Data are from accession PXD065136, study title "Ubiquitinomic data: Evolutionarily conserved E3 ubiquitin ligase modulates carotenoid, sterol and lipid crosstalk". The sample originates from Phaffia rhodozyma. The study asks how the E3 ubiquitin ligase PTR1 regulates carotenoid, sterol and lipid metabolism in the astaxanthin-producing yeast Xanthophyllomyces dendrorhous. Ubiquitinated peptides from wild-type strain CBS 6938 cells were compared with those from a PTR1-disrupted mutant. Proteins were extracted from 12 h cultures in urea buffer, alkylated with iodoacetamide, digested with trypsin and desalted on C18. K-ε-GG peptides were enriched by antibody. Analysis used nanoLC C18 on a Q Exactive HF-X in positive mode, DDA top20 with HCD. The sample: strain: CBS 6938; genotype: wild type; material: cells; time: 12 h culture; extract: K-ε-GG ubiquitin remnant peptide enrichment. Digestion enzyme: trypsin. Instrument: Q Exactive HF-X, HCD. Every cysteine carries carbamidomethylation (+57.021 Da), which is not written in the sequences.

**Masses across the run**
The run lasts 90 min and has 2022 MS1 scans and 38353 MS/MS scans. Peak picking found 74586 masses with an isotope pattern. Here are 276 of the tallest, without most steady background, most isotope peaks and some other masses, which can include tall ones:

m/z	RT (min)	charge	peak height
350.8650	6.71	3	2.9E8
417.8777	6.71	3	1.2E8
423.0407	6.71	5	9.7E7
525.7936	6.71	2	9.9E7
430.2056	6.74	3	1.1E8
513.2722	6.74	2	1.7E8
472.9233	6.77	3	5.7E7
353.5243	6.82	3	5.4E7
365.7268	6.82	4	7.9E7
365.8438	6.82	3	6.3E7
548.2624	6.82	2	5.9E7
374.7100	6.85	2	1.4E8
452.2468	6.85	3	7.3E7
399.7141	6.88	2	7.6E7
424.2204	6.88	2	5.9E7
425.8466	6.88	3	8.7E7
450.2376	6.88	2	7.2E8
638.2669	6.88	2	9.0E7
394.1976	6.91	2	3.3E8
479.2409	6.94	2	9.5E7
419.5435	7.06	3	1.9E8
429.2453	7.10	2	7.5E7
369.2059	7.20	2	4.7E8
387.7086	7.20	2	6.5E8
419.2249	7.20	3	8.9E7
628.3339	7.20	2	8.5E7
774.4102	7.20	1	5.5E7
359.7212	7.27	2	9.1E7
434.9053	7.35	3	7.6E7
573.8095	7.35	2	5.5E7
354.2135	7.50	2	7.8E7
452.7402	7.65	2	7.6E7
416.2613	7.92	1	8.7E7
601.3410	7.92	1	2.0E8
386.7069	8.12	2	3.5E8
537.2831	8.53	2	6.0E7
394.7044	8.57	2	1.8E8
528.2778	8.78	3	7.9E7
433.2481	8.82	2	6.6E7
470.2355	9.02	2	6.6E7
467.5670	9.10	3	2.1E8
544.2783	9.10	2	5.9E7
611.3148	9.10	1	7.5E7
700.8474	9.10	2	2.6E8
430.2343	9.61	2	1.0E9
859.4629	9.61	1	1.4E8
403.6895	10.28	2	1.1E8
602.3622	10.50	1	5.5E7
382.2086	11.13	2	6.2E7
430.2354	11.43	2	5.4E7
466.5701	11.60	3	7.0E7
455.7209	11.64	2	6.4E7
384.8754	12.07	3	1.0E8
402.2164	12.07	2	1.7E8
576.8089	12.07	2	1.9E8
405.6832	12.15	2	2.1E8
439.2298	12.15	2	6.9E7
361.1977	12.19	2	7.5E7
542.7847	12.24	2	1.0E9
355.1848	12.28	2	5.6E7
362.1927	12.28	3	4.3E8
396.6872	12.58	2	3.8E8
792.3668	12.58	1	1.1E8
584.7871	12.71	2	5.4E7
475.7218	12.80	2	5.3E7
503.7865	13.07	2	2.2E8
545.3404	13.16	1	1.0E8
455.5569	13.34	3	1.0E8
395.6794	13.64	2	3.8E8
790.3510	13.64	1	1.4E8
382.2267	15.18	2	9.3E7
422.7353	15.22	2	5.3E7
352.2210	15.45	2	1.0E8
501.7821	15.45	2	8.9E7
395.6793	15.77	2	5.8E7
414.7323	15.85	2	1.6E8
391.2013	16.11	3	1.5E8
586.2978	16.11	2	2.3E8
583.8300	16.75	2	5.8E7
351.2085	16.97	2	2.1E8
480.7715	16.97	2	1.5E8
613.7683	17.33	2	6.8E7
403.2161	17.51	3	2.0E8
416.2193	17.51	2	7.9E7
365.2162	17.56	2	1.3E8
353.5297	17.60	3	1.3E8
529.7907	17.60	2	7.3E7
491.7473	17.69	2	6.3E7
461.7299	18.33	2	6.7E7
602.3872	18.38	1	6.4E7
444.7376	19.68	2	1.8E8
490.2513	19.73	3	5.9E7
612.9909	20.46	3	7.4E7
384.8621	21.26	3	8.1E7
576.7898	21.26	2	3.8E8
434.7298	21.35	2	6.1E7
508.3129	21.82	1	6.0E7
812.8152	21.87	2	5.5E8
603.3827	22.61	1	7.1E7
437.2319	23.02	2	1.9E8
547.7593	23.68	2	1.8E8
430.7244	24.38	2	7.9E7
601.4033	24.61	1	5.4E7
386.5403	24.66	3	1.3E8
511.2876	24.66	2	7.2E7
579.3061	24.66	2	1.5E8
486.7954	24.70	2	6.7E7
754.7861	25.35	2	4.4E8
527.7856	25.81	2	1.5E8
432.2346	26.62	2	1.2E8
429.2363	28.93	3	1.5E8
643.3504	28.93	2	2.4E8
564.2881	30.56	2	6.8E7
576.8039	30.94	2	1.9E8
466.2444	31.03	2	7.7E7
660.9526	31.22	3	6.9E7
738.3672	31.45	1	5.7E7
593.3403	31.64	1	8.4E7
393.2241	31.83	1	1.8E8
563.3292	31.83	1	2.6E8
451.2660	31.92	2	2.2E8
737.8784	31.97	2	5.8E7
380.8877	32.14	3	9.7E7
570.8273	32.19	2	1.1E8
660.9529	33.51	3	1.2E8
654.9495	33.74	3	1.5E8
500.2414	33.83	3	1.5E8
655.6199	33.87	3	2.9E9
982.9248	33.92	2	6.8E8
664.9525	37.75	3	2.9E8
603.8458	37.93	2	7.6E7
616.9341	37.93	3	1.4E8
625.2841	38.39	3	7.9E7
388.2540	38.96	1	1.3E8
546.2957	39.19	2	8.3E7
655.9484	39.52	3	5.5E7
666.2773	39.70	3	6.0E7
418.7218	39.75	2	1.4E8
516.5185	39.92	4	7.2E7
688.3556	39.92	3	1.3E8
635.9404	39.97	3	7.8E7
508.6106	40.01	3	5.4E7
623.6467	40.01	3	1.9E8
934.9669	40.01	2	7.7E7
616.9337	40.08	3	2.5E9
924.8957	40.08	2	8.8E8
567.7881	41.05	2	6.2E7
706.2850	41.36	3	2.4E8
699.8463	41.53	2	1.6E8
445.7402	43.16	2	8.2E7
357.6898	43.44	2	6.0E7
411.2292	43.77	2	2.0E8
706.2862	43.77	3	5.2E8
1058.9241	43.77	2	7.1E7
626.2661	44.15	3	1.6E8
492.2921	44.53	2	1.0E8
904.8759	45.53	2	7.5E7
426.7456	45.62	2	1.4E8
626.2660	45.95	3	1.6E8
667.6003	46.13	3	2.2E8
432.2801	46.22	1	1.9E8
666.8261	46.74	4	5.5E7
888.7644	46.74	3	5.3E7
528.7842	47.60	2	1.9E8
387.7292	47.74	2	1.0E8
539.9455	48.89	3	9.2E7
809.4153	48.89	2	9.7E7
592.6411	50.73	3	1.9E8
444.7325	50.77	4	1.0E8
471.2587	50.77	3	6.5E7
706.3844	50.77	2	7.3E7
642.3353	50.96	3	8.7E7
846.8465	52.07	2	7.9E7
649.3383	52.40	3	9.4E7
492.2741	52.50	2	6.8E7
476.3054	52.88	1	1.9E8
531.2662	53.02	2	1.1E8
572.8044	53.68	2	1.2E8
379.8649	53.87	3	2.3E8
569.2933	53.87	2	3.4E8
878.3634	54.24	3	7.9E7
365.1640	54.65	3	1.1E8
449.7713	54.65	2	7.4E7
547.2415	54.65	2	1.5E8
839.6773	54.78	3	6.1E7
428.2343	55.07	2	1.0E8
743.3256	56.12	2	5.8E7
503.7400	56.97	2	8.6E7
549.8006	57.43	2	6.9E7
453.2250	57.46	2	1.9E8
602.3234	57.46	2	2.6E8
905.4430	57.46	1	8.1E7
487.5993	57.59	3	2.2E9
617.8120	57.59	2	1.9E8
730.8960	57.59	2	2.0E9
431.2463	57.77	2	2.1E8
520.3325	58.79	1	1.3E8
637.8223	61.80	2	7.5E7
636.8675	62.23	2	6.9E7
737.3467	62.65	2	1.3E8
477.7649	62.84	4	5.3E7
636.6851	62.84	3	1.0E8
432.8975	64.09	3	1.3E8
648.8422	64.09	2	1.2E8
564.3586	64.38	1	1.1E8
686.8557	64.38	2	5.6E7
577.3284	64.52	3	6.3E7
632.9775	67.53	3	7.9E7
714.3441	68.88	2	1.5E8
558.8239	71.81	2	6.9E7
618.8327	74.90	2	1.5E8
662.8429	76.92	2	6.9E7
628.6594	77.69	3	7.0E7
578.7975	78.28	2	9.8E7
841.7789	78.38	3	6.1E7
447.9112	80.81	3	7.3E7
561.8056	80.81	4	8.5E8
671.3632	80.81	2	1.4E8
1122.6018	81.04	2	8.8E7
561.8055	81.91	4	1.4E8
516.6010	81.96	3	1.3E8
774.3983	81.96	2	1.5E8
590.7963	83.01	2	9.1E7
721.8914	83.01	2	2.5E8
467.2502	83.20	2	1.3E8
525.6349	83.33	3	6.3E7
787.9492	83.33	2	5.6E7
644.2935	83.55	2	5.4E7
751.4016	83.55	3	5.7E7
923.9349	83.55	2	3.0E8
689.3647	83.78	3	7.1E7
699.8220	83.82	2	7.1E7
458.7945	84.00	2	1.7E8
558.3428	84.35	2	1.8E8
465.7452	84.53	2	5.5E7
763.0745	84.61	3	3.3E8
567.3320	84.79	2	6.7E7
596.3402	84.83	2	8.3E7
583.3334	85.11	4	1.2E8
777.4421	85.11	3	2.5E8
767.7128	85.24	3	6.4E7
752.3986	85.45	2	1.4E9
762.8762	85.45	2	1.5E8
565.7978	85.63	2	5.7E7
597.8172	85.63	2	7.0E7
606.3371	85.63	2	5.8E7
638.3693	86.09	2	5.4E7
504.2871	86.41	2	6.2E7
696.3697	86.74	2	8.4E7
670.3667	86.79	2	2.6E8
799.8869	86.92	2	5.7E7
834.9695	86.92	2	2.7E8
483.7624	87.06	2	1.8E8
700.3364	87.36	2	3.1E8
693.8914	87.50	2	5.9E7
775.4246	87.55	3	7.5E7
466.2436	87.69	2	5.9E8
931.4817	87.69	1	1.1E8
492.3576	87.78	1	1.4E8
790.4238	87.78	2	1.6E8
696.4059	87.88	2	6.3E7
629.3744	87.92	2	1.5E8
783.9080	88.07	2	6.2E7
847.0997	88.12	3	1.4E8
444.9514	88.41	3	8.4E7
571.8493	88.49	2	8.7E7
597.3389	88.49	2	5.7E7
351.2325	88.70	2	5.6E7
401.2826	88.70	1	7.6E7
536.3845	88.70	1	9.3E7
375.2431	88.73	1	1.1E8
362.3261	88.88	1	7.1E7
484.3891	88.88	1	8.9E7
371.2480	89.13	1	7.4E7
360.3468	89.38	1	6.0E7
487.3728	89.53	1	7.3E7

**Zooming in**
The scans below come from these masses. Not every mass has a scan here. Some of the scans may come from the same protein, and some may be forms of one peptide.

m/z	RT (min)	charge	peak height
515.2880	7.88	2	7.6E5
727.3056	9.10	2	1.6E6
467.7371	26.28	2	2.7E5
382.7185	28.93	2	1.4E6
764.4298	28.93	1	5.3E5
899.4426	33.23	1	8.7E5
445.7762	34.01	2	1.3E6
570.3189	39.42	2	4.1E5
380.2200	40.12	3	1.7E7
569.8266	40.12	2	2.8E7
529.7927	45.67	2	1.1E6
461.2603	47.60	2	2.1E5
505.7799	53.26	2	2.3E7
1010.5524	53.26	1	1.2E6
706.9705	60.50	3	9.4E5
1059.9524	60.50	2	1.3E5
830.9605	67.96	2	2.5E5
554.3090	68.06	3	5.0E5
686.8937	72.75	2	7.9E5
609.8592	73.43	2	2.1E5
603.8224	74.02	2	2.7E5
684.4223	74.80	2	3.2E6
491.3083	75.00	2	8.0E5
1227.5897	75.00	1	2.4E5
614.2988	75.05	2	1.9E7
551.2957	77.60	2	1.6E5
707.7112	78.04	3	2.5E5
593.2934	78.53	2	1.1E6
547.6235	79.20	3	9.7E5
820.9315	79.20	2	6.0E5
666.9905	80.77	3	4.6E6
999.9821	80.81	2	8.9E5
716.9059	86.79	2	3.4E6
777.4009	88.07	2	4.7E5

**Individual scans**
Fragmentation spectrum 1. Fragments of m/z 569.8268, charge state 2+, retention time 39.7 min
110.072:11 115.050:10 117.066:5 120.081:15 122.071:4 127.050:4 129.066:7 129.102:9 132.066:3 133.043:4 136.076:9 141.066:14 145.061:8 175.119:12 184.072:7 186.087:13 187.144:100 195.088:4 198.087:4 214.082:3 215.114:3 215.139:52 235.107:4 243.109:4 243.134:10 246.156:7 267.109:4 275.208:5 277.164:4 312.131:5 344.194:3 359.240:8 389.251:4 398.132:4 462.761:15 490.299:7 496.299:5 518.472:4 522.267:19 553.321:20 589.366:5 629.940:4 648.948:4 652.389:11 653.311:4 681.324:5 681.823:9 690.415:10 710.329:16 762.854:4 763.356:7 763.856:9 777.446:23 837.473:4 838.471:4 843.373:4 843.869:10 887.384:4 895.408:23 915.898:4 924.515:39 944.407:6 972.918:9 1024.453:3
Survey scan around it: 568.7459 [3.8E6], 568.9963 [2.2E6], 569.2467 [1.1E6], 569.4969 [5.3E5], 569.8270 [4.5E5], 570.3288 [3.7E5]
Proposed peptide: TLFSTVTNKK
Confidence: 99%
Runners-up: -
Fragment matches: 120.081 -> imm F, 129.102 -> y1-H2O, 187.144 -> a2, 215.139 -> b2, 235.107 -> internal FS, 275.208 -> y2, 344.194 -> b3-H2O, 389.251 -> y3, 462.761 -> y8 2+, 490.299 -> y4, 589.366 -> y5, 690.415 -> y6, 777.446 -> y7, 924.515 -> y8

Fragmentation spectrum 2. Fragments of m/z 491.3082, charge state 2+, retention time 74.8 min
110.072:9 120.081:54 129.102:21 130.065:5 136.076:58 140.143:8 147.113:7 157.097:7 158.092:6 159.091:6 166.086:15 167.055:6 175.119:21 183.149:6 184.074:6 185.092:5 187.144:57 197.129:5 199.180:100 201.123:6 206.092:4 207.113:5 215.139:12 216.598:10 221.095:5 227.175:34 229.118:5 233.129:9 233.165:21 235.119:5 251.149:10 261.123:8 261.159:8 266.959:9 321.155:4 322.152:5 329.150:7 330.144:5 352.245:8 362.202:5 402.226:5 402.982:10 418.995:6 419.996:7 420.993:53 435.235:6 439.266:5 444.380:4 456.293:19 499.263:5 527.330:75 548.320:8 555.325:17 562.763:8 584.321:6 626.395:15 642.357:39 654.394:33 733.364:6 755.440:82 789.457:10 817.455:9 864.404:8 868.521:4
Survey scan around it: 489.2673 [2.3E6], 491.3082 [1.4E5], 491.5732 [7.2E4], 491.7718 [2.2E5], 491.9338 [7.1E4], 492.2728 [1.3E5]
Proposed peptide: LILDAPALR
Confidence: 99%
Runners-up: -
Fragment matches: 158.092 -> y1-NH3, 175.119 -> y1, 199.180 -> a2, 227.175 -> b2, 439.266 -> y4-NH3, 456.293 -> y4, 527.330 -> y5, 642.357 -> y6, 755.440 -> y7, 868.521 -> y8

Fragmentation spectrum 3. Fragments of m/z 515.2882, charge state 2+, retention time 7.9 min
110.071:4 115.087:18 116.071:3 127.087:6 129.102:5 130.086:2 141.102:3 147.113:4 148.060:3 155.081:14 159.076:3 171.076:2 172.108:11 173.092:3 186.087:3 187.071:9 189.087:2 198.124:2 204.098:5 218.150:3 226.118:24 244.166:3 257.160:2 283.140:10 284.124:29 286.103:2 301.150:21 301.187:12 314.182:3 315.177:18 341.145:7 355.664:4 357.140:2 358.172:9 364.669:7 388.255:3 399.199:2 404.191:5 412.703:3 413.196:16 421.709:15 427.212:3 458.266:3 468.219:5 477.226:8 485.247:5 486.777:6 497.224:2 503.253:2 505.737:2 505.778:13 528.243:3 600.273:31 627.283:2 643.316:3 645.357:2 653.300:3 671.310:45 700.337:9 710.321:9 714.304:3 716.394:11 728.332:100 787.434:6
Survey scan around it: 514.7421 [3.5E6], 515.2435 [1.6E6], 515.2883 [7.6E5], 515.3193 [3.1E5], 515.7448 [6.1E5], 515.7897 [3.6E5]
Proposed peptide: K(gg)AAEQGLAK
Confidence: 90%
Runners-up: -
Fragment matches: 129.102 -> y1-H2O, 130.086 -> y1-NH3, 147.113 -> y1, 218.150 -> y2, 314.182 -> b2, 388.255 -> y4, 645.357 -> y6, 716.394 -> y7, 787.434 -> y8

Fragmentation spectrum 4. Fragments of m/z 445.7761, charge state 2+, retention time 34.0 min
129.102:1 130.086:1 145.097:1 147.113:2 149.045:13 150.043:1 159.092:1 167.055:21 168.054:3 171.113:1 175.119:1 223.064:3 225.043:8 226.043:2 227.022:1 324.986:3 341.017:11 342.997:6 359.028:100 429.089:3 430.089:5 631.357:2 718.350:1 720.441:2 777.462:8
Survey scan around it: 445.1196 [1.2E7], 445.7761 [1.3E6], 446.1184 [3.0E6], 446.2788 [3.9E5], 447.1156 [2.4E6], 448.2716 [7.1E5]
Proposed peptide: IGAK(gg)FLK
Confidence: 85%
Runners-up: -
Fragment matches: 129.102 -> y1-H2O, 130.086 -> y1-NH3, 147.113 -> y1, 171.113 -> b2, 631.357 -> b5, 720.441 -> y5, 777.462 -> y6

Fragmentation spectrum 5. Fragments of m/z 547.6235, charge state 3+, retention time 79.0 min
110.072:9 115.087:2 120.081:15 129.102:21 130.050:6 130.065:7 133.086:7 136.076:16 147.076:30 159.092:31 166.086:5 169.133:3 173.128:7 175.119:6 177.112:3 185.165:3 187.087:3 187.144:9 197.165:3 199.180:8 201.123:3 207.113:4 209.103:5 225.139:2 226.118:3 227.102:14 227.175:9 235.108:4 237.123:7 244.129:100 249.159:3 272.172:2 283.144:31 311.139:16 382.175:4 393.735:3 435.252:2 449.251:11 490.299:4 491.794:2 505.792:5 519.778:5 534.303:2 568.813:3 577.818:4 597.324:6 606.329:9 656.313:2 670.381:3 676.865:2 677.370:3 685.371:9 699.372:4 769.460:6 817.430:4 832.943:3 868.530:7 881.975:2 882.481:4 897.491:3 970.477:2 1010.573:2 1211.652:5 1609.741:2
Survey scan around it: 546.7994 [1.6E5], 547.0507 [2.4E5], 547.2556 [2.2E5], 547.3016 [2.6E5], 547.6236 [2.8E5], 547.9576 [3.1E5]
Proposed peptide: KIGFSVHQIGSGWPQ
Confidence: 99%
Runners-up: -
Fragment matches: 110.072 -> imm H, 120.081 -> imm F, 130.050 -> y1-NH3, 147.076 -> y1, 159.092 -> imm W, 207.113 -> internal FS-CO, 226.118 -> y2-H2O, 227.102 -> y2-NH3, 235.108 -> internal FS, 244.129 -> y2, 449.251 -> b8 2+, 505.792 -> b9 2+, 534.303 -> b10 2+, 568.813 -> b11-H2O 2+, 577.818 -> b11 2+, 597.324 -> b12-H2O 2+, 606.329 -> b12 2+, 699.372 -> b13 2+, 897.491 -> b8, 1010.573 -> b9, 1211.652 -> b12

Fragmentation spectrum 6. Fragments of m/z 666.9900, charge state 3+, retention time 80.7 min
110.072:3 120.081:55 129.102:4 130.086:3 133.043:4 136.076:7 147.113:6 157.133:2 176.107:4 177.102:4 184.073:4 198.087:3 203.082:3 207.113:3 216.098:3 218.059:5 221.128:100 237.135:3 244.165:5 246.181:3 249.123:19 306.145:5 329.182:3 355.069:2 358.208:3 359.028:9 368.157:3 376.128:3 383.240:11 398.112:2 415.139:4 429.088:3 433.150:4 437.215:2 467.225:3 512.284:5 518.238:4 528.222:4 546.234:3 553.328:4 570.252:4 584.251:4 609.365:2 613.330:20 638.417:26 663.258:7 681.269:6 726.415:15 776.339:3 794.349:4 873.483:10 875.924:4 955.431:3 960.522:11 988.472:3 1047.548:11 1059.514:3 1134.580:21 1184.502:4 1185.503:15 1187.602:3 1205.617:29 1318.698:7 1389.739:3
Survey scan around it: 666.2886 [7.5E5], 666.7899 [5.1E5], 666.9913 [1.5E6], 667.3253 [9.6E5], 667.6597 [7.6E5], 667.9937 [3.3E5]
Proposed peptide: TFGCGSAIASSSFITEHVK
Confidence: 99%
Runners-up: -
Fragment matches: 110.072 -> imm H, 120.081 -> imm F, 129.102 -> y1-H2O, 130.086 -> y1-NH3, 133.043 -> imm C(cam), 147.113 -> y1, 198.087 -> internal GSA-H2O, 216.098 -> internal GSA, 218.059 -> internal GC, 221.128 -> a2, 237.135 -> internal HV, 246.181 -> y2, 249.123 -> b2, 306.145 -> b3, 329.182 -> internal GSAI, 368.157 -> internal TEH, 376.128 -> internal CGSA, 383.240 -> y3, 467.225 -> internal TEHV, 512.284 -> y4, 613.330 -> y5, 663.258 -> b7-H2O, 681.269 -> b7, 726.415 -> y6, 776.339 -> b8-H2O, 794.349 -> b8, 873.483 -> y7, 875.924 -> y17 2+, 960.522 -> y8, 1047.548 -> y9, 1134.580 -> y10, 1187.602 -> y11-H2O, 1205.617 -> y11, 1318.698 -> y12, 1389.739 -> y13

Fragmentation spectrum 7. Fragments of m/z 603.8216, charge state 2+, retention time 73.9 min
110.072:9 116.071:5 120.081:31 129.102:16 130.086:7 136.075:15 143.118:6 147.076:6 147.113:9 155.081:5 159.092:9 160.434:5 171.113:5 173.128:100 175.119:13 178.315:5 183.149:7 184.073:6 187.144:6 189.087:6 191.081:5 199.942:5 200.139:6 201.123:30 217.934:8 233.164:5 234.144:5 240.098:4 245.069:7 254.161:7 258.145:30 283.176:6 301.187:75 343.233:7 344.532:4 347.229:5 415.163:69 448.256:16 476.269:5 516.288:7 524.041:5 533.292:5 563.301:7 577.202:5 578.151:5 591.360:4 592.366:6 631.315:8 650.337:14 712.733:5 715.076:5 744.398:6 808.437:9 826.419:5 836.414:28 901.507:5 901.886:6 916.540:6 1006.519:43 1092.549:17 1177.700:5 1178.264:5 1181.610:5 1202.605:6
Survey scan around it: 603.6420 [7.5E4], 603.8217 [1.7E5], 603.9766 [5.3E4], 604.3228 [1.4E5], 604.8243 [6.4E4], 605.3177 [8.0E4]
Proposed peptide: TVGLWSSELSK
Confidence: 99%
Runners-up: -
Fragment matches: 129.102 -> y1-H2O, 130.086 -> y1-NH3, 147.113 -> y1, 159.092 -> imm W, 173.128 -> a2, 201.123 -> b2, 234.144 -> y2, 258.145 -> b3, 347.229 -> y3, 476.269 -> y4, 563.301 -> y5, 650.337 -> y6, 836.414 -> y7, 1006.519 -> y9

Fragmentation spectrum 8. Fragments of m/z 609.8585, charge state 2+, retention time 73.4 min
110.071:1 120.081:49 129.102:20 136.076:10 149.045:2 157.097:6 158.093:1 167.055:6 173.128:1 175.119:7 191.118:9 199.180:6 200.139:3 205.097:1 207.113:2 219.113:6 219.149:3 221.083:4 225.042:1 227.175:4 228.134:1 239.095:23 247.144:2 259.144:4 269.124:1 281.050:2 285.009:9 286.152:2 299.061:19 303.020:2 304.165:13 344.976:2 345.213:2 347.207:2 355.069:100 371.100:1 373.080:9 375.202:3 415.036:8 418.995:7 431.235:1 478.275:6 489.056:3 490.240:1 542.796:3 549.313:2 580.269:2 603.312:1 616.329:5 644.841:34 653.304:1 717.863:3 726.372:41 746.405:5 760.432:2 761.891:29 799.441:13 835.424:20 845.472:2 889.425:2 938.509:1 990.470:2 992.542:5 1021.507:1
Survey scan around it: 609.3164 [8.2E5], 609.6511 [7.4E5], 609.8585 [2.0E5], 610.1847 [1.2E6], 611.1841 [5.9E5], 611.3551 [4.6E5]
Proposed peptide: LIFVSVNTPTK
Confidence: 50%
Runners-up: -
Fragment matches: 120.081 -> imm F, 129.102 -> y1-H2O, 199.180 -> a2, 227.175 -> b2, 345.213 -> y3, 746.405 -> y7, 845.472 -> y8, 992.542 -> y9

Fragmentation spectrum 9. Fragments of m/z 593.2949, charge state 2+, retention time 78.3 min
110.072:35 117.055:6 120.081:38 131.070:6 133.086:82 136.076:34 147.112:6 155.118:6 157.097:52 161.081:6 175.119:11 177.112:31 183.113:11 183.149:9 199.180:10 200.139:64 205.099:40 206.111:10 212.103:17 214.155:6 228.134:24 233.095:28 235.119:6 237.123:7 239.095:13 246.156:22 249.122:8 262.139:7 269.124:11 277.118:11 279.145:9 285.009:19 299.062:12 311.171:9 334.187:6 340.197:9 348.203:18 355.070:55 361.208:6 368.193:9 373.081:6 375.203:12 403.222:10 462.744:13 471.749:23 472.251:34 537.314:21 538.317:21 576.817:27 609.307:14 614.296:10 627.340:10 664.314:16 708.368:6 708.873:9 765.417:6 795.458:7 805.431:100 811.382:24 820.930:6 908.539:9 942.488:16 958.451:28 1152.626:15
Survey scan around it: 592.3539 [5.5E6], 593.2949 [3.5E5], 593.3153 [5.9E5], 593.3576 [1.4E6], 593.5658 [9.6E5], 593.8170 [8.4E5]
Proposed peptide: NLFFSTDVDK
Confidence: 99%
Runners-up: -
Fragment matches: 120.081 -> imm F, 147.112 -> y1, 200.139 -> a2, 228.134 -> b2, 262.139 -> y2, 361.208 -> y3, 375.203 -> b3, 609.307 -> b5, 664.314 -> y6, 811.382 -> y7, 958.451 -> y8

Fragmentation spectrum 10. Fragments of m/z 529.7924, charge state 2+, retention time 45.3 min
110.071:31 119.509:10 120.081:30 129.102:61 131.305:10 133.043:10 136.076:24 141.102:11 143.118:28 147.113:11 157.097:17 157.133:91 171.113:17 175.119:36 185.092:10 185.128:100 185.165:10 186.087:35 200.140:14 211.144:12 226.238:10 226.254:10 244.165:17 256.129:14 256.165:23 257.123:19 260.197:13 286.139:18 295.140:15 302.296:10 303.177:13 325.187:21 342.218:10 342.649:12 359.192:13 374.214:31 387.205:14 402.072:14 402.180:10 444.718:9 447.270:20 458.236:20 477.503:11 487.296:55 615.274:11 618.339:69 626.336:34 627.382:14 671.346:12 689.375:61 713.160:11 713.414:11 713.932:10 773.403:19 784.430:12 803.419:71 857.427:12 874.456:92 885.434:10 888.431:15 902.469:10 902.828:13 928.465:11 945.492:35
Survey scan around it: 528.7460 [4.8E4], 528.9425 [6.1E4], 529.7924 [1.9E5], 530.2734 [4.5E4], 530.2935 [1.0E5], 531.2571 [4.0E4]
Proposed peptide: LAANAMLAQR
Confidence: 99%
Runners-up: -
Fragment matches: 157.133 -> a2, 175.119 -> y1, 185.128 -> b2, 186.087 -> internal AN, 256.165 -> b3, 257.123 -> internal AAN, 303.177 -> y2, 374.214 -> y3, 387.205 -> internal AMLA, 487.296 -> y4, 618.339 -> y5, 689.375 -> y6, 803.419 -> y7, 857.427 -> y8-NH3, 874.456 -> y8, 928.465 -> y9-NH3, 945.492 -> y9

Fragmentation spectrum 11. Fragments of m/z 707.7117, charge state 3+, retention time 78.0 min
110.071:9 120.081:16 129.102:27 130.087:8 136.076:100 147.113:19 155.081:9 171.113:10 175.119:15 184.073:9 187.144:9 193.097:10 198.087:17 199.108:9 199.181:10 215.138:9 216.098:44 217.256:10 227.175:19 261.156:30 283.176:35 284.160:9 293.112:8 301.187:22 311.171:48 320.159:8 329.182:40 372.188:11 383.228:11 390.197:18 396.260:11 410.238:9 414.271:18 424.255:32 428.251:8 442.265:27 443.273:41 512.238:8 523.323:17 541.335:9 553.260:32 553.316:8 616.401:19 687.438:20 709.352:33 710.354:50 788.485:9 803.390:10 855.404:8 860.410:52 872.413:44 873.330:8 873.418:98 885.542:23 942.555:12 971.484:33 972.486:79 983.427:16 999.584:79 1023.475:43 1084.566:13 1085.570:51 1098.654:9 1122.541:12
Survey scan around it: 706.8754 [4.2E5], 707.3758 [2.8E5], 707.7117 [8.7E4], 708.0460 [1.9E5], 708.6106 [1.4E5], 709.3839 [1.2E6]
Proposed peptide: KICCIGAGYVGGPTAATIALK
Confidence: 99%
Runners-up: -
Fragment matches: 129.102 -> y1-H2O, 130.087 -> y1-NH3, 136.076 -> imm Y, 147.113 -> y1, 193.097 -> b3-NH3 2+, 311.171 -> internal VGGP, 320.159 -> internal GYV, 443.273 -> y9 2+, 512.238 -> b9 2+, 553.260 -> b10-NH3 2+, 616.401 -> y6, 687.438 -> y7, 788.485 -> y8, 803.390 -> b7, 860.410 -> b8, 885.542 -> y9, 942.555 -> y10, 999.584 -> y11, 1023.475 -> b9, 1098.654 -> y12, 1122.541 -> b10
Probable second peptide in the scan: GGTLLVYGVYENK, charge 2, m/z 706.87; its peaks: 216.098 -> b3, 261.156 -> y2, 329.182 -> b4, 390.197 -> y3, 442.265 -> b5, 541.335 -> b6, 709.352 -> y6, 872.413 -> y7, 971.484 -> y8, 1084.566 -> y9

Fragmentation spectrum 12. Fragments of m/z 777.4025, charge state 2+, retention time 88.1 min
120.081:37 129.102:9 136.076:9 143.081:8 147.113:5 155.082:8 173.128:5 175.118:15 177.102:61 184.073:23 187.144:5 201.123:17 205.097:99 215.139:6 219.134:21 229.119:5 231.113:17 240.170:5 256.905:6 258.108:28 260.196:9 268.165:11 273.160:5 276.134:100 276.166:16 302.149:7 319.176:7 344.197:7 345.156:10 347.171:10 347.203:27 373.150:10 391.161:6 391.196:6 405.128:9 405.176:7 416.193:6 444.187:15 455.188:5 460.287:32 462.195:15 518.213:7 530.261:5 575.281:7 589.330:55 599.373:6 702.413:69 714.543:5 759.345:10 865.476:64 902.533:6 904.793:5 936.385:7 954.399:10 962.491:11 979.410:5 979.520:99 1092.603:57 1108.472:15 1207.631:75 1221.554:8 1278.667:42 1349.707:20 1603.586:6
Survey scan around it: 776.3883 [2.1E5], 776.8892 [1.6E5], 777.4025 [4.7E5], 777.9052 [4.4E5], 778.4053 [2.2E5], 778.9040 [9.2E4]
Proposed peptide: GFAADLNYIELATR
Confidence: 99%
Runners-up: -
Fragment matches: 120.081 -> imm F, 136.076 -> imm Y, 143.081 -> internal AA, 175.118 -> y1, 177.102 -> a2, 201.123 -> internal DL-CO, 205.097 -> b2, 229.119 -> internal DL, 258.108 -> internal AAD, 276.134 -> b3, 276.166 -> y2, 319.176 -> a4, 347.171 -> b4, 347.203 -> y3, 391.196 -> internal LNY, 405.176 -> internal FAAD, 444.187 -> b5-H2O, 460.287 -> y4, 462.195 -> b5, 575.281 -> b6, 589.330 -> y5, 702.413 -> y6, 865.476 -> y7, 962.491 -> y8-NH3, 979.520 -> y8, 1092.603 -> y9, 1207.631 -> y10, 1278.667 -> y11, 1349.707 -> y12

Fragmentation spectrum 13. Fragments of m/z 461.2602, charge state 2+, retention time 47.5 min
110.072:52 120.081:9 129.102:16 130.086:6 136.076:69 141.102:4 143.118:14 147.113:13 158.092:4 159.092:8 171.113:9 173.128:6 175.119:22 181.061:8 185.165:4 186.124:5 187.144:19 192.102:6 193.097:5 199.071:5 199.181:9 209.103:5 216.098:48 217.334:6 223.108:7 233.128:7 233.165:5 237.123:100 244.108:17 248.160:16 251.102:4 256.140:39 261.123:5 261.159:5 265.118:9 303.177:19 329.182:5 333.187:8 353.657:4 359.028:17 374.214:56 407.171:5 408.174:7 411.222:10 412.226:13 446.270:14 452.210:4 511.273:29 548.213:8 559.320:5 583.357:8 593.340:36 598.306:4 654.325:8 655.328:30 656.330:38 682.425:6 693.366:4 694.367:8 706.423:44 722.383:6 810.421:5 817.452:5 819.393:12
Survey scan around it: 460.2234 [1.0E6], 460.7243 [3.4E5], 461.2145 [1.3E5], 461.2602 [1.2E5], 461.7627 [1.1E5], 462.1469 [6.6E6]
Proposed peptide: SQIFLASR
Confidence: 99%
Runners-up: -
Fragment matches: 120.081 -> imm F, 158.092 -> y1-NH3, 175.119 -> y1, 199.071 -> b2-NH3, 216.098 -> b2, 329.182 -> b3, 333.187 -> y3, 446.270 -> y4, 593.340 -> y5, 706.423 -> y6, 817.452 -> y7-NH3

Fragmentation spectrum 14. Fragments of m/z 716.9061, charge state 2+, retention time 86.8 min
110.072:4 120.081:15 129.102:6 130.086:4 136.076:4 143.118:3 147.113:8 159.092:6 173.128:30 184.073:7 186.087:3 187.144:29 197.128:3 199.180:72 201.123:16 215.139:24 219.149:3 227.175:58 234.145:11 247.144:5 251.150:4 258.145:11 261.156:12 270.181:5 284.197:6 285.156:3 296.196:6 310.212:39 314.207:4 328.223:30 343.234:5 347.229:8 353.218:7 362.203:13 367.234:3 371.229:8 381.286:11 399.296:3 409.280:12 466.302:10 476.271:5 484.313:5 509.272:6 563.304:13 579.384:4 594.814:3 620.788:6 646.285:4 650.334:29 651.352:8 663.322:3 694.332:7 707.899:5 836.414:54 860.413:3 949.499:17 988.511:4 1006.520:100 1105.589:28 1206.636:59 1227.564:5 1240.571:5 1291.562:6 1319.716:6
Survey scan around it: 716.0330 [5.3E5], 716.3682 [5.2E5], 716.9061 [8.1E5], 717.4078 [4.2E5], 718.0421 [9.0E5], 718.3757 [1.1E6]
Against scan 7, this peptide measures about 226.17 Da heavier. The peaks in common include scan 7's y1, y2, y3, y4, y5, y6, y7 and y9. Moved by the same mass: scan 7's b3 to 484.313 (b5 here).
Proposed peptide: ILTVGLWSSELSK
Confidence: 99%
Runners-up: -
Fragment matches: 129.102 -> y1-H2O, 130.086 -> y1-NH3, 147.113 -> y1, 159.092 -> imm W, 173.128 -> internal TV-CO, 187.144 -> internal LT-CO, 197.128 -> internal LT-H2O, 199.180 -> a2, 201.123 -> internal TV, 215.139 -> internal LT, 227.175 -> b2, 234.145 -> y2, 258.145 -> internal TVG, 270.181 -> internal VGL, 296.196 -> internal LTV-H2O, 310.212 -> b3-H2O, 314.207 -> internal LTV, 328.223 -> b3, 347.229 -> y3, 371.229 -> internal LTVG, 409.280 -> b4-H2O, 466.302 -> b5-H2O, 476.271 -> y4, 484.313 -> b5, 563.304 -> y5, 579.384 -> b6-H2O, 594.814 -> y11-H2O 2+, 650.334 -> y6, 651.352 -> y12-H2O 2+, 707.899 -> parent-H2O 2+, 836.414 -> y7, 949.499 -> y8, 988.511 -> y9-H2O, 1006.520 -> y9, 1105.589 -> y10, 1206.636 -> y11, 1319.716 -> y12

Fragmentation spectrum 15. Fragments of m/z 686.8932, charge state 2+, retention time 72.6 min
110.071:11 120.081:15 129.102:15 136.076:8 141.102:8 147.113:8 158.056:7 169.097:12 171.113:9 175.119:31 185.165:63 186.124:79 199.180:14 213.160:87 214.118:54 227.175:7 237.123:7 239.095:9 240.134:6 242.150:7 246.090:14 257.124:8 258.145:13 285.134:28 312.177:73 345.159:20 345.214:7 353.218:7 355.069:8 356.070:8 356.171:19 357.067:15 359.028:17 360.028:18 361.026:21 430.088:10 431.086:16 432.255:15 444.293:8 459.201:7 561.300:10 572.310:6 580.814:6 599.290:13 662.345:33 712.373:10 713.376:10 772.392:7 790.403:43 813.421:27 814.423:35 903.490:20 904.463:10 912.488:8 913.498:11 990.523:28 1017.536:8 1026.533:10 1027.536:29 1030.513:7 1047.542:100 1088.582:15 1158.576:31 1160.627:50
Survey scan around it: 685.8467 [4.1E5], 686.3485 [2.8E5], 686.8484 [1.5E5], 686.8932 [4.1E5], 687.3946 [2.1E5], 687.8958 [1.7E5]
Proposed peptide: VLIGSLQTESGLR
Confidence: 99%
Runners-up: -
Fragment matches: 175.119 -> y1, 185.165 -> a2, 213.160 -> b2, 240.134 -> internal IGS-H2O, 258.145 -> internal IGS, 432.255 -> y4, 561.300 -> y5, 572.310 -> y11-NH3 2+, 580.814 -> y11 2+, 662.345 -> y6, 772.392 -> y7-H2O, 790.403 -> y7, 903.490 -> y8, 990.523 -> y9, 1030.513 -> y10-NH3, 1047.542 -> y10, 1160.627 -> y11

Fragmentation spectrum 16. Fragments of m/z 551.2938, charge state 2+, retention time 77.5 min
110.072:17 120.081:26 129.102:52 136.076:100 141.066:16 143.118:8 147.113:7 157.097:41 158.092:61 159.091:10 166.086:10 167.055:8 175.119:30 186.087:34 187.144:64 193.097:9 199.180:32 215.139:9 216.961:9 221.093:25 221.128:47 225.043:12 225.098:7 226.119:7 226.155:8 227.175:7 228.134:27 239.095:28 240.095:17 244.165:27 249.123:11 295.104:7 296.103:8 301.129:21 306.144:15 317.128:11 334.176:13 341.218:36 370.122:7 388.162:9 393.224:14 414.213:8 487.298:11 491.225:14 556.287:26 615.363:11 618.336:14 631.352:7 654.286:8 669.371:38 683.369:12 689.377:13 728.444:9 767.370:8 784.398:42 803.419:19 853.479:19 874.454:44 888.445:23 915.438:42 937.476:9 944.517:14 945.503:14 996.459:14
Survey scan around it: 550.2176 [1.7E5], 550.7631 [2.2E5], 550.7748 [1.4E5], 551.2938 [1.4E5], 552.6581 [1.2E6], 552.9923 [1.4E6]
Against scan 10, the neutral mass is about 43.00 Da heavier. The peaks in common include scan 10's y1, y4, y5, y6, y7 and y8. Moved by the same mass: scan 10's b2 to 228.134.
Proposed peptide: (carb)-LAANAMLAQR
Confidence: 85%
Runners-up: -
Fragment matches: 129.102 -> a1, 157.097 -> b1, 158.092 -> y1-NH3, 175.119 -> y1, 228.134 -> b2, 317.128 -> internal NAM, 388.162 -> internal ANAM, 487.298 -> y4, 618.336 -> y5, 689.377 -> y6, 803.419 -> y7, 874.454 -> y8

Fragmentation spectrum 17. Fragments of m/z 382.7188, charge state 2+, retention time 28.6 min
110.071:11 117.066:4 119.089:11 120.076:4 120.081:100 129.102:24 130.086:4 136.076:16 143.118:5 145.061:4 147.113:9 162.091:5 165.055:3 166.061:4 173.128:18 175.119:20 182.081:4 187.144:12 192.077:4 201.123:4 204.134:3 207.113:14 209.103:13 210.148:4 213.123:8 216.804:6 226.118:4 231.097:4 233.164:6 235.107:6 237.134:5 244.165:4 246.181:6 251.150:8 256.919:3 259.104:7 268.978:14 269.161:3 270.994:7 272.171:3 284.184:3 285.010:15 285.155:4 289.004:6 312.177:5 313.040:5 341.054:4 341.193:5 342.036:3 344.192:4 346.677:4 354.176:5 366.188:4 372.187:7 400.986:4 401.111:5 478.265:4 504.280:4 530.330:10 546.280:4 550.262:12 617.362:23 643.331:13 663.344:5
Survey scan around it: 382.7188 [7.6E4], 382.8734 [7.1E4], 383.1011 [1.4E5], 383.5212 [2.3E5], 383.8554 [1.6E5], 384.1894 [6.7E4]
Proposed peptide: FSGNIVK
Confidence: 85%
Runners-up: -
Fragment matches: 120.081 -> imm F, 129.102 -> y1-H2O, 130.086 -> y1-NH3, 147.113 -> y1, 207.113 -> a2, 235.107 -> b2, 246.181 -> y2, 259.104 -> internal SGN, 285.155 -> internal GNI, 372.187 -> internal SGNI, 530.330 -> y5, 617.362 -> y6

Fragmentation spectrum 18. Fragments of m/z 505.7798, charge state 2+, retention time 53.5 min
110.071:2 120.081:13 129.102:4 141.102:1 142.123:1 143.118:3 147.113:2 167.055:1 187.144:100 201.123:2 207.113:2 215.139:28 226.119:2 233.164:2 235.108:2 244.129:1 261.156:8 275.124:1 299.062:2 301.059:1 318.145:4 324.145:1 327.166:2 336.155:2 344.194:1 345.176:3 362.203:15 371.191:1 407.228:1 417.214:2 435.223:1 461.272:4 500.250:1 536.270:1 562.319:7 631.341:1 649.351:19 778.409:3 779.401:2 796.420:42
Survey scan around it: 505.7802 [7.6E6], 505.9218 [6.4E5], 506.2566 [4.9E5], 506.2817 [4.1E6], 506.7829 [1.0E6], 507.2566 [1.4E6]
Against scan 1, this peptide measures about 128.09 Da lighter. Recurring here: that scan's b2. Moved by the same mass: scan 1's y2 to 147.113 (y1 here), y3 to 261.156 (y2 here), y5 to 461.272 (y4 here), y6 to 562.319 (y5 here), y8 to 796.420 (y7 here).
Proposed peptide: TLFSTVTNK
Confidence: 99%
Runners-up: -
Fragment matches: 120.081 -> imm F, 129.102 -> y1-H2O, 147.113 -> y1, 187.144 -> a2, 201.123 -> internal TV, 207.113 -> internal FS-CO, 215.139 -> b2, 235.108 -> internal FS, 244.129 -> y2-NH3, 261.156 -> y2, 318.145 -> internal FST-H2O, 336.155 -> internal FST, 344.194 -> b3-H2O, 345.176 -> y3-NH3, 362.203 -> b3, 435.223 -> internal FSTV, 461.272 -> y4, 562.319 -> y5, 631.341 -> b6-H2O, 649.351 -> b6, 778.409 -> y7-H2O, 796.420 -> y7

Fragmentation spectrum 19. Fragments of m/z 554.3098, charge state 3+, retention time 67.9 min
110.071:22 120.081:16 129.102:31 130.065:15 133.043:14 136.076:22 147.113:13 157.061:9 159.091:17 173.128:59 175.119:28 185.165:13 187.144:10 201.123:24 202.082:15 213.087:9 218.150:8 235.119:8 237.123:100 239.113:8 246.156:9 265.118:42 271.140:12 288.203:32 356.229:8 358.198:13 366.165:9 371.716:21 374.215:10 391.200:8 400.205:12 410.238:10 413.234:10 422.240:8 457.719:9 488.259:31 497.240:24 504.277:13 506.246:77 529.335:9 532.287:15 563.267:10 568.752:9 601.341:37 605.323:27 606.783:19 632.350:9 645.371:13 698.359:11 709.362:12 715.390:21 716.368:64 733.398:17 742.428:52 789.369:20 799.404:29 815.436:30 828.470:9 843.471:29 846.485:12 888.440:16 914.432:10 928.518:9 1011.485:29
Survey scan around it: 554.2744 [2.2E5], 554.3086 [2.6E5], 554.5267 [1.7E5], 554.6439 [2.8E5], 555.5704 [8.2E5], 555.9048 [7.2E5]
Proposed peptide: APHVQVTIVDLNQAR
Confidence: 99%
Runners-up: -
Fragment matches: 110.071 -> imm H, 175.119 -> y1, 246.156 -> y2, 358.198 -> b7-H2O 2+, 374.215 -> y3, 488.259 -> y4, 601.341 -> y5, 632.350 -> b6, 698.359 -> y6-H2O, 715.390 -> b7-H2O, 716.368 -> y6, 733.398 -> b7, 815.436 -> y7, 828.470 -> b8-H2O, 846.485 -> b8, 928.518 -> y8
Probable second peptide in the scan: TYTPLAQWK, charge 2, m/z 554.30; its peaks: 147.113 -> y1, 265.118 -> b2, 366.165 -> b3, 532.287 -> y4, 645.371 -> y5, 742.428 -> y6, 843.471 -> y7

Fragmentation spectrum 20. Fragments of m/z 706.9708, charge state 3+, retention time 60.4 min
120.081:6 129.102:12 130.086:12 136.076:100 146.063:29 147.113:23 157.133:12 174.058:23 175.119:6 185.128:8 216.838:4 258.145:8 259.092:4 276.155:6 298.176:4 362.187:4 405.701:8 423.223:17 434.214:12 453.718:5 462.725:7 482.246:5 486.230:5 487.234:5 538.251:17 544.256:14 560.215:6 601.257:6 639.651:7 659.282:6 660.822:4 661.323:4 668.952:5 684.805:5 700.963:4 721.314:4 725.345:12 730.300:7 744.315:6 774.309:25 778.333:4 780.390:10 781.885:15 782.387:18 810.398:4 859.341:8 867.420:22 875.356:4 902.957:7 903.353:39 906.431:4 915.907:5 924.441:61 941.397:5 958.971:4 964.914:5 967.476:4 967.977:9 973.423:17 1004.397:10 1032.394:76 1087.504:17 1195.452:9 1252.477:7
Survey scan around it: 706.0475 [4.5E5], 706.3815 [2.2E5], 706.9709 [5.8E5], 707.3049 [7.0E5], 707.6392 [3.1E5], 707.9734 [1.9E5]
Proposed peptide: (ac)-MDDRVDEEYGSK(gg)DFEK
Confidence: 99%
Runners-up: -
Fragment matches: 120.081 -> imm F, 129.102 -> y1-H2O, 130.086 -> y1-NH3, 136.076 -> imm Y, 146.063 -> a1, 147.113 -> y1, 174.058 -> b1, 258.145 -> y2-H2O, 259.092 -> internal EE, 276.155 -> y2, 423.223 -> y3, 434.214 -> y6 2+, 453.718 -> y7-H2O 2+, 462.725 -> y7 2+, 486.230 -> internal DDRV, 538.251 -> y4, 544.256 -> y8 2+, 560.215 -> b4, 659.282 -> b5, 700.963 -> parent-H2O 3+, 774.309 -> b6, 780.390 -> y5, 867.420 -> y6, 875.356 -> a7, 903.353 -> b7, 906.431 -> y7-H2O, 915.907 -> y14 2+, 924.441 -> y7, 964.914 -> y15-NH3 2+, 973.423 -> y15 2+, 1004.397 -> a8, 1032.394 -> b8, 1087.504 -> y8, 1195.452 -> b9, 1252.477 -> b10

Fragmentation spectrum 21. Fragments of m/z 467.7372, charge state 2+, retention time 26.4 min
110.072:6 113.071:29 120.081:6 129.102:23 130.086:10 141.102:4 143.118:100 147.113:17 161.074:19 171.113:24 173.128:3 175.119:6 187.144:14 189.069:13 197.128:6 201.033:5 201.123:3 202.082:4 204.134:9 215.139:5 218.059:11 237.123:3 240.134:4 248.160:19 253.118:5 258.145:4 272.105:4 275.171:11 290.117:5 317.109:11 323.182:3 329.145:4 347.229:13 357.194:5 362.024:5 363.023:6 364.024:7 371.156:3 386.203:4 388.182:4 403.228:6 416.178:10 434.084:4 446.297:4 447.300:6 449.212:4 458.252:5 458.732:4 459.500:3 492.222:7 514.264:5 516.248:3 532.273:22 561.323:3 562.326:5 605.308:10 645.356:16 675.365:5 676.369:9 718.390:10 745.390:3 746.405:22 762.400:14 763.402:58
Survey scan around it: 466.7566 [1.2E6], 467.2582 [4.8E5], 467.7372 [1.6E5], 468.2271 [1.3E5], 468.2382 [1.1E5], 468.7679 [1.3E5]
Proposed peptide: GMTLEQAGK
Confidence: 99%
Runners-up: -
Fragment matches: 129.102 -> y1-H2O, 130.086 -> y1-NH3, 147.113 -> y1, 161.074 -> a2, 189.069 -> b2, 204.134 -> y2, 258.145 -> y3-NH3, 272.105 -> b3-H2O, 275.171 -> y3, 290.117 -> b3, 323.182 -> y6 2+, 329.145 -> internal EQA, 386.203 -> y4-NH3, 403.228 -> y4, 458.732 -> parent-H2O 2+, 514.264 -> y5-H2O, 532.273 -> y5, 645.356 -> y6, 746.405 -> y7

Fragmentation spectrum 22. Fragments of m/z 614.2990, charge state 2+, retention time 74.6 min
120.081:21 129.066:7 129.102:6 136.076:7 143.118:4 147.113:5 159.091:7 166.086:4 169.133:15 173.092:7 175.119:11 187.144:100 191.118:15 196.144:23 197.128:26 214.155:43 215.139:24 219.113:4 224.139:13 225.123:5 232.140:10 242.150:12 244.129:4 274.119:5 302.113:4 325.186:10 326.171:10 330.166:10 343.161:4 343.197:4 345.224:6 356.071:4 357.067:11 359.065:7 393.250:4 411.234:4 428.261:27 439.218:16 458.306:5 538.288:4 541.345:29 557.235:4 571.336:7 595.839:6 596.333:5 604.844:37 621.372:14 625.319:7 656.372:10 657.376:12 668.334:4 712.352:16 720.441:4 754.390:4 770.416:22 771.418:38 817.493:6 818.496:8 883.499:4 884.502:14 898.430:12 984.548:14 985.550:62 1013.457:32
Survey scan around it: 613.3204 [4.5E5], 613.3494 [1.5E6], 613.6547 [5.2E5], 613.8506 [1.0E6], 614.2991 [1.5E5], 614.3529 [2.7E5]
Proposed peptide: TLDWSSVYEK
Confidence: 99%
Runners-up: -
Fragment matches: 129.102 -> y1-H2O, 136.076 -> imm Y, 147.113 -> y1, 159.091 -> imm W, 187.144 -> a2, 197.128 -> b2-H2O, 215.139 -> b2, 330.166 -> b3, 439.218 -> y3, 538.288 -> y4, 625.319 -> y5, 712.352 -> y6, 898.430 -> y7, 1013.457 -> y8

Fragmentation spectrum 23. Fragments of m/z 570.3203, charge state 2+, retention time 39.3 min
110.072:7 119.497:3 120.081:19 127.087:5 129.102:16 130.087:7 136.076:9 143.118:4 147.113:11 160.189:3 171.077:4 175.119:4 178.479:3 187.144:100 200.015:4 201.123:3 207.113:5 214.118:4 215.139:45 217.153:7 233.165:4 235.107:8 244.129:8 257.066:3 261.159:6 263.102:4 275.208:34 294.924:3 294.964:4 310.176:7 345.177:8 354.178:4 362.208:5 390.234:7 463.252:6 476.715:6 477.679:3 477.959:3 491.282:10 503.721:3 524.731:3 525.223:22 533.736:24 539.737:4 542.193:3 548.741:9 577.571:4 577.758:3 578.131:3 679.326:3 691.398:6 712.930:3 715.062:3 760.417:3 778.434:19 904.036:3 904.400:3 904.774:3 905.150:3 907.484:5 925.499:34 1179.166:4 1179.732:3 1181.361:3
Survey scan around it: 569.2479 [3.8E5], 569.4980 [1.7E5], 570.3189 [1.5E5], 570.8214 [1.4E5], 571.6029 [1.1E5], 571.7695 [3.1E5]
Compared with scan 1, the neutral mass is about 0.99 Da heavier. Recurring here: that scan's b2 and y2. Shifted by that mass: scan 1's y3 to 390.234, y4 to 491.282, y6 to 691.398, y7 to 778.434, y8 to 925.499.
Proposed peptide: TLFSTVTN(deam)KK
Confidence: 99%
Runners-up: -
Fragment matches: 120.081 -> imm F, 129.102 -> y1-H2O, 130.087 -> y1-NH3, 147.113 -> y1, 187.144 -> a2, 201.123 -> internal TV, 207.113 -> internal FS-CO, 215.139 -> b2, 233.165 -> internal LF-CO, 235.107 -> internal FS, 244.129 -> internal N(deam)K, 261.159 -> internal LF, 275.208 -> y2, 345.177 -> internal TN(deam)K, 362.208 -> b3, 390.234 -> y3, 463.252 -> y8 2+, 491.282 -> y4, 691.398 -> y6, 760.417 -> y7-H2O, 778.434 -> y7, 907.484 -> y8-H2O, 925.499 -> y8

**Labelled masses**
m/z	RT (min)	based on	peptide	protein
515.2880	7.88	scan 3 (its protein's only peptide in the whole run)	K(gg)AAEQGLAK	Extracellular protein SEL-1 and related proteins (A0A0F7SH73) (rests on one peptide)
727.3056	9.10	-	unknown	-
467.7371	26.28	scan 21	GMTLEQAGK	Iron-sulfur cluster assembly protein (A0A0F7SRA5)
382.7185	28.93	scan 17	FSGNIVK	UDP-glucose 6-dehydrogenase (A0A0F7SRR8)
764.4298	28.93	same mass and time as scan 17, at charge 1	FSGNIVK	UDP-glucose 6-dehydrogenase (A0A0F7SRR8)
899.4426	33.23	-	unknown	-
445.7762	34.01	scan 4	IGAK(gg)FLK	UDP-glucose 6-dehydrogenase (A0A0F7SRR8)
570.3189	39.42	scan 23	TLFSTVTN(deam)KK	UDP-glucose 6-dehydrogenase (A0A0F7SRR8)
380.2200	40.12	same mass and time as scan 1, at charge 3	TLFSTVTNKK	UDP-glucose 6-dehydrogenase (A0A0F7SRR8)
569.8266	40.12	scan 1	TLFSTVTNKK	UDP-glucose 6-dehydrogenase (A0A0F7SRR8)
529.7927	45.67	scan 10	LAANAMLAQR	UDP-glucose 6-dehydrogenase (A0A0F7SRR8)
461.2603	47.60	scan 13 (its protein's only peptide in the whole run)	SQIFLASR	NADH:ubiquinone oxidoreductase, NDUFA9/39kDa subunit (A0A0F7SWF4) (rests on one peptide)
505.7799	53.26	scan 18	TLFSTVTNK	UDP-glucose 6-dehydrogenase (A0A0F7SRR8)
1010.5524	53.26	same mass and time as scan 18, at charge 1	TLFSTVTNK	UDP-glucose 6-dehydrogenase (A0A0F7SRR8)
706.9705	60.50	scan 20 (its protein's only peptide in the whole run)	(ac)-MDDRVDEEYGSK(gg)DFEK	Dicarboxylic amino acid permease (A0A0F7SS15) (rests on one peptide)
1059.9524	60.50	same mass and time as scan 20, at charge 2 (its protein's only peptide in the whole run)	(ac)-MDDRVDEEYGSK(gg)DFEK	Dicarboxylic amino acid permease (A0A0F7SS15) (rests on one peptide)
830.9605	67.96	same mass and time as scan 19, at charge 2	APHVQVTIVDLNQAR	UDP-glucose 6-dehydrogenase (A0A0F7SRR8)
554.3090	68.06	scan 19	APHVQVTIVDLNQAR	UDP-glucose 6-dehydrogenase (A0A0F7SRR8)
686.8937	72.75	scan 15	VLIGSLQTESGLR	UDP-glucose 6-dehydrogenase (A0A0F7SRR8)
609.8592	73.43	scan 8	LIFVSVNTPTK (uncertain)	UDP-glucose 6-dehydrogenase (A0A0F7SRR8), if the peptide is right
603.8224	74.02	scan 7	TVGLWSSELSK	UDP-glucose 6-dehydrogenase (A0A0F7SRR8)
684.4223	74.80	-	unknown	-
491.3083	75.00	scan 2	LILDAPALR	UDP-glucose 6-dehydrogenase (A0A0F7SRR8)
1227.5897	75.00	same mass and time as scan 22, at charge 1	TLDWSSVYEK	UDP-glucose 6-dehydrogenase (A0A0F7SRR8)
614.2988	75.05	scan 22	TLDWSSVYEK	UDP-glucose 6-dehydrogenase (A0A0F7SRR8)
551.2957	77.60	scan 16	(carb)-LAANAMLAQR	UDP-glucose 6-dehydrogenase (A0A0F7SRR8)
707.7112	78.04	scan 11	KICCIGAGYVGGPTAATIALK	UDP-glucose 6-dehydrogenase (A0A0F7SRR8)
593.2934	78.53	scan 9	NLFFSTDVDK	UDP-glucose 6-dehydrogenase (A0A0F7SRR8)
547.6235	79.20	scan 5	KIGFSVHQIGSGWPQ	UDP-glucose 6-dehydrogenase (A0A0F7SRR8)
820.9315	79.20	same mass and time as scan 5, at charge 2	KIGFSVHQIGSGWPQ	UDP-glucose 6-dehydrogenase (A0A0F7SRR8)
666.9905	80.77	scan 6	TFGCGSAIASSSFITEHVK	Iron-sulfur cluster assembly protein (A0A0F7SRA5)
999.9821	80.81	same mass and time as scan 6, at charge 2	TFGCGSAIASSSFITEHVK	Iron-sulfur cluster assembly protein (A0A0F7SRA5)
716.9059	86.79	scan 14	ILTVGLWSSELSK	UDP-glucose 6-dehydrogenase (A0A0F7SRR8)
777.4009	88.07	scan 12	GFAADLNYIELATR	UDP-glucose 6-dehydrogenase (A0A0F7SRR8)

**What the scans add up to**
- Scans 1, 2, 4, 5, 7, 9, 10, 11, 12, 14, 15, 16, 17, 18, 19, 22 and 23: 15 peptides of UDP-glucose 6-dehydrogenase (A0A0F7SRR8, Phaffia rhodozyma). These scans cover residues 9-44, 73-82, 106-119, 183-195, 213-235, 266-272, 319-335, 426-435 and 447-470 of its 470 residues. Scan 8 may belong here too.
- Scans 6 and 21: 2 peptides of Iron-sulfur cluster assembly protein (A0A0F7SRA5, Phaffia rhodozyma). These scans cover residues 98-125 of its 170 residues.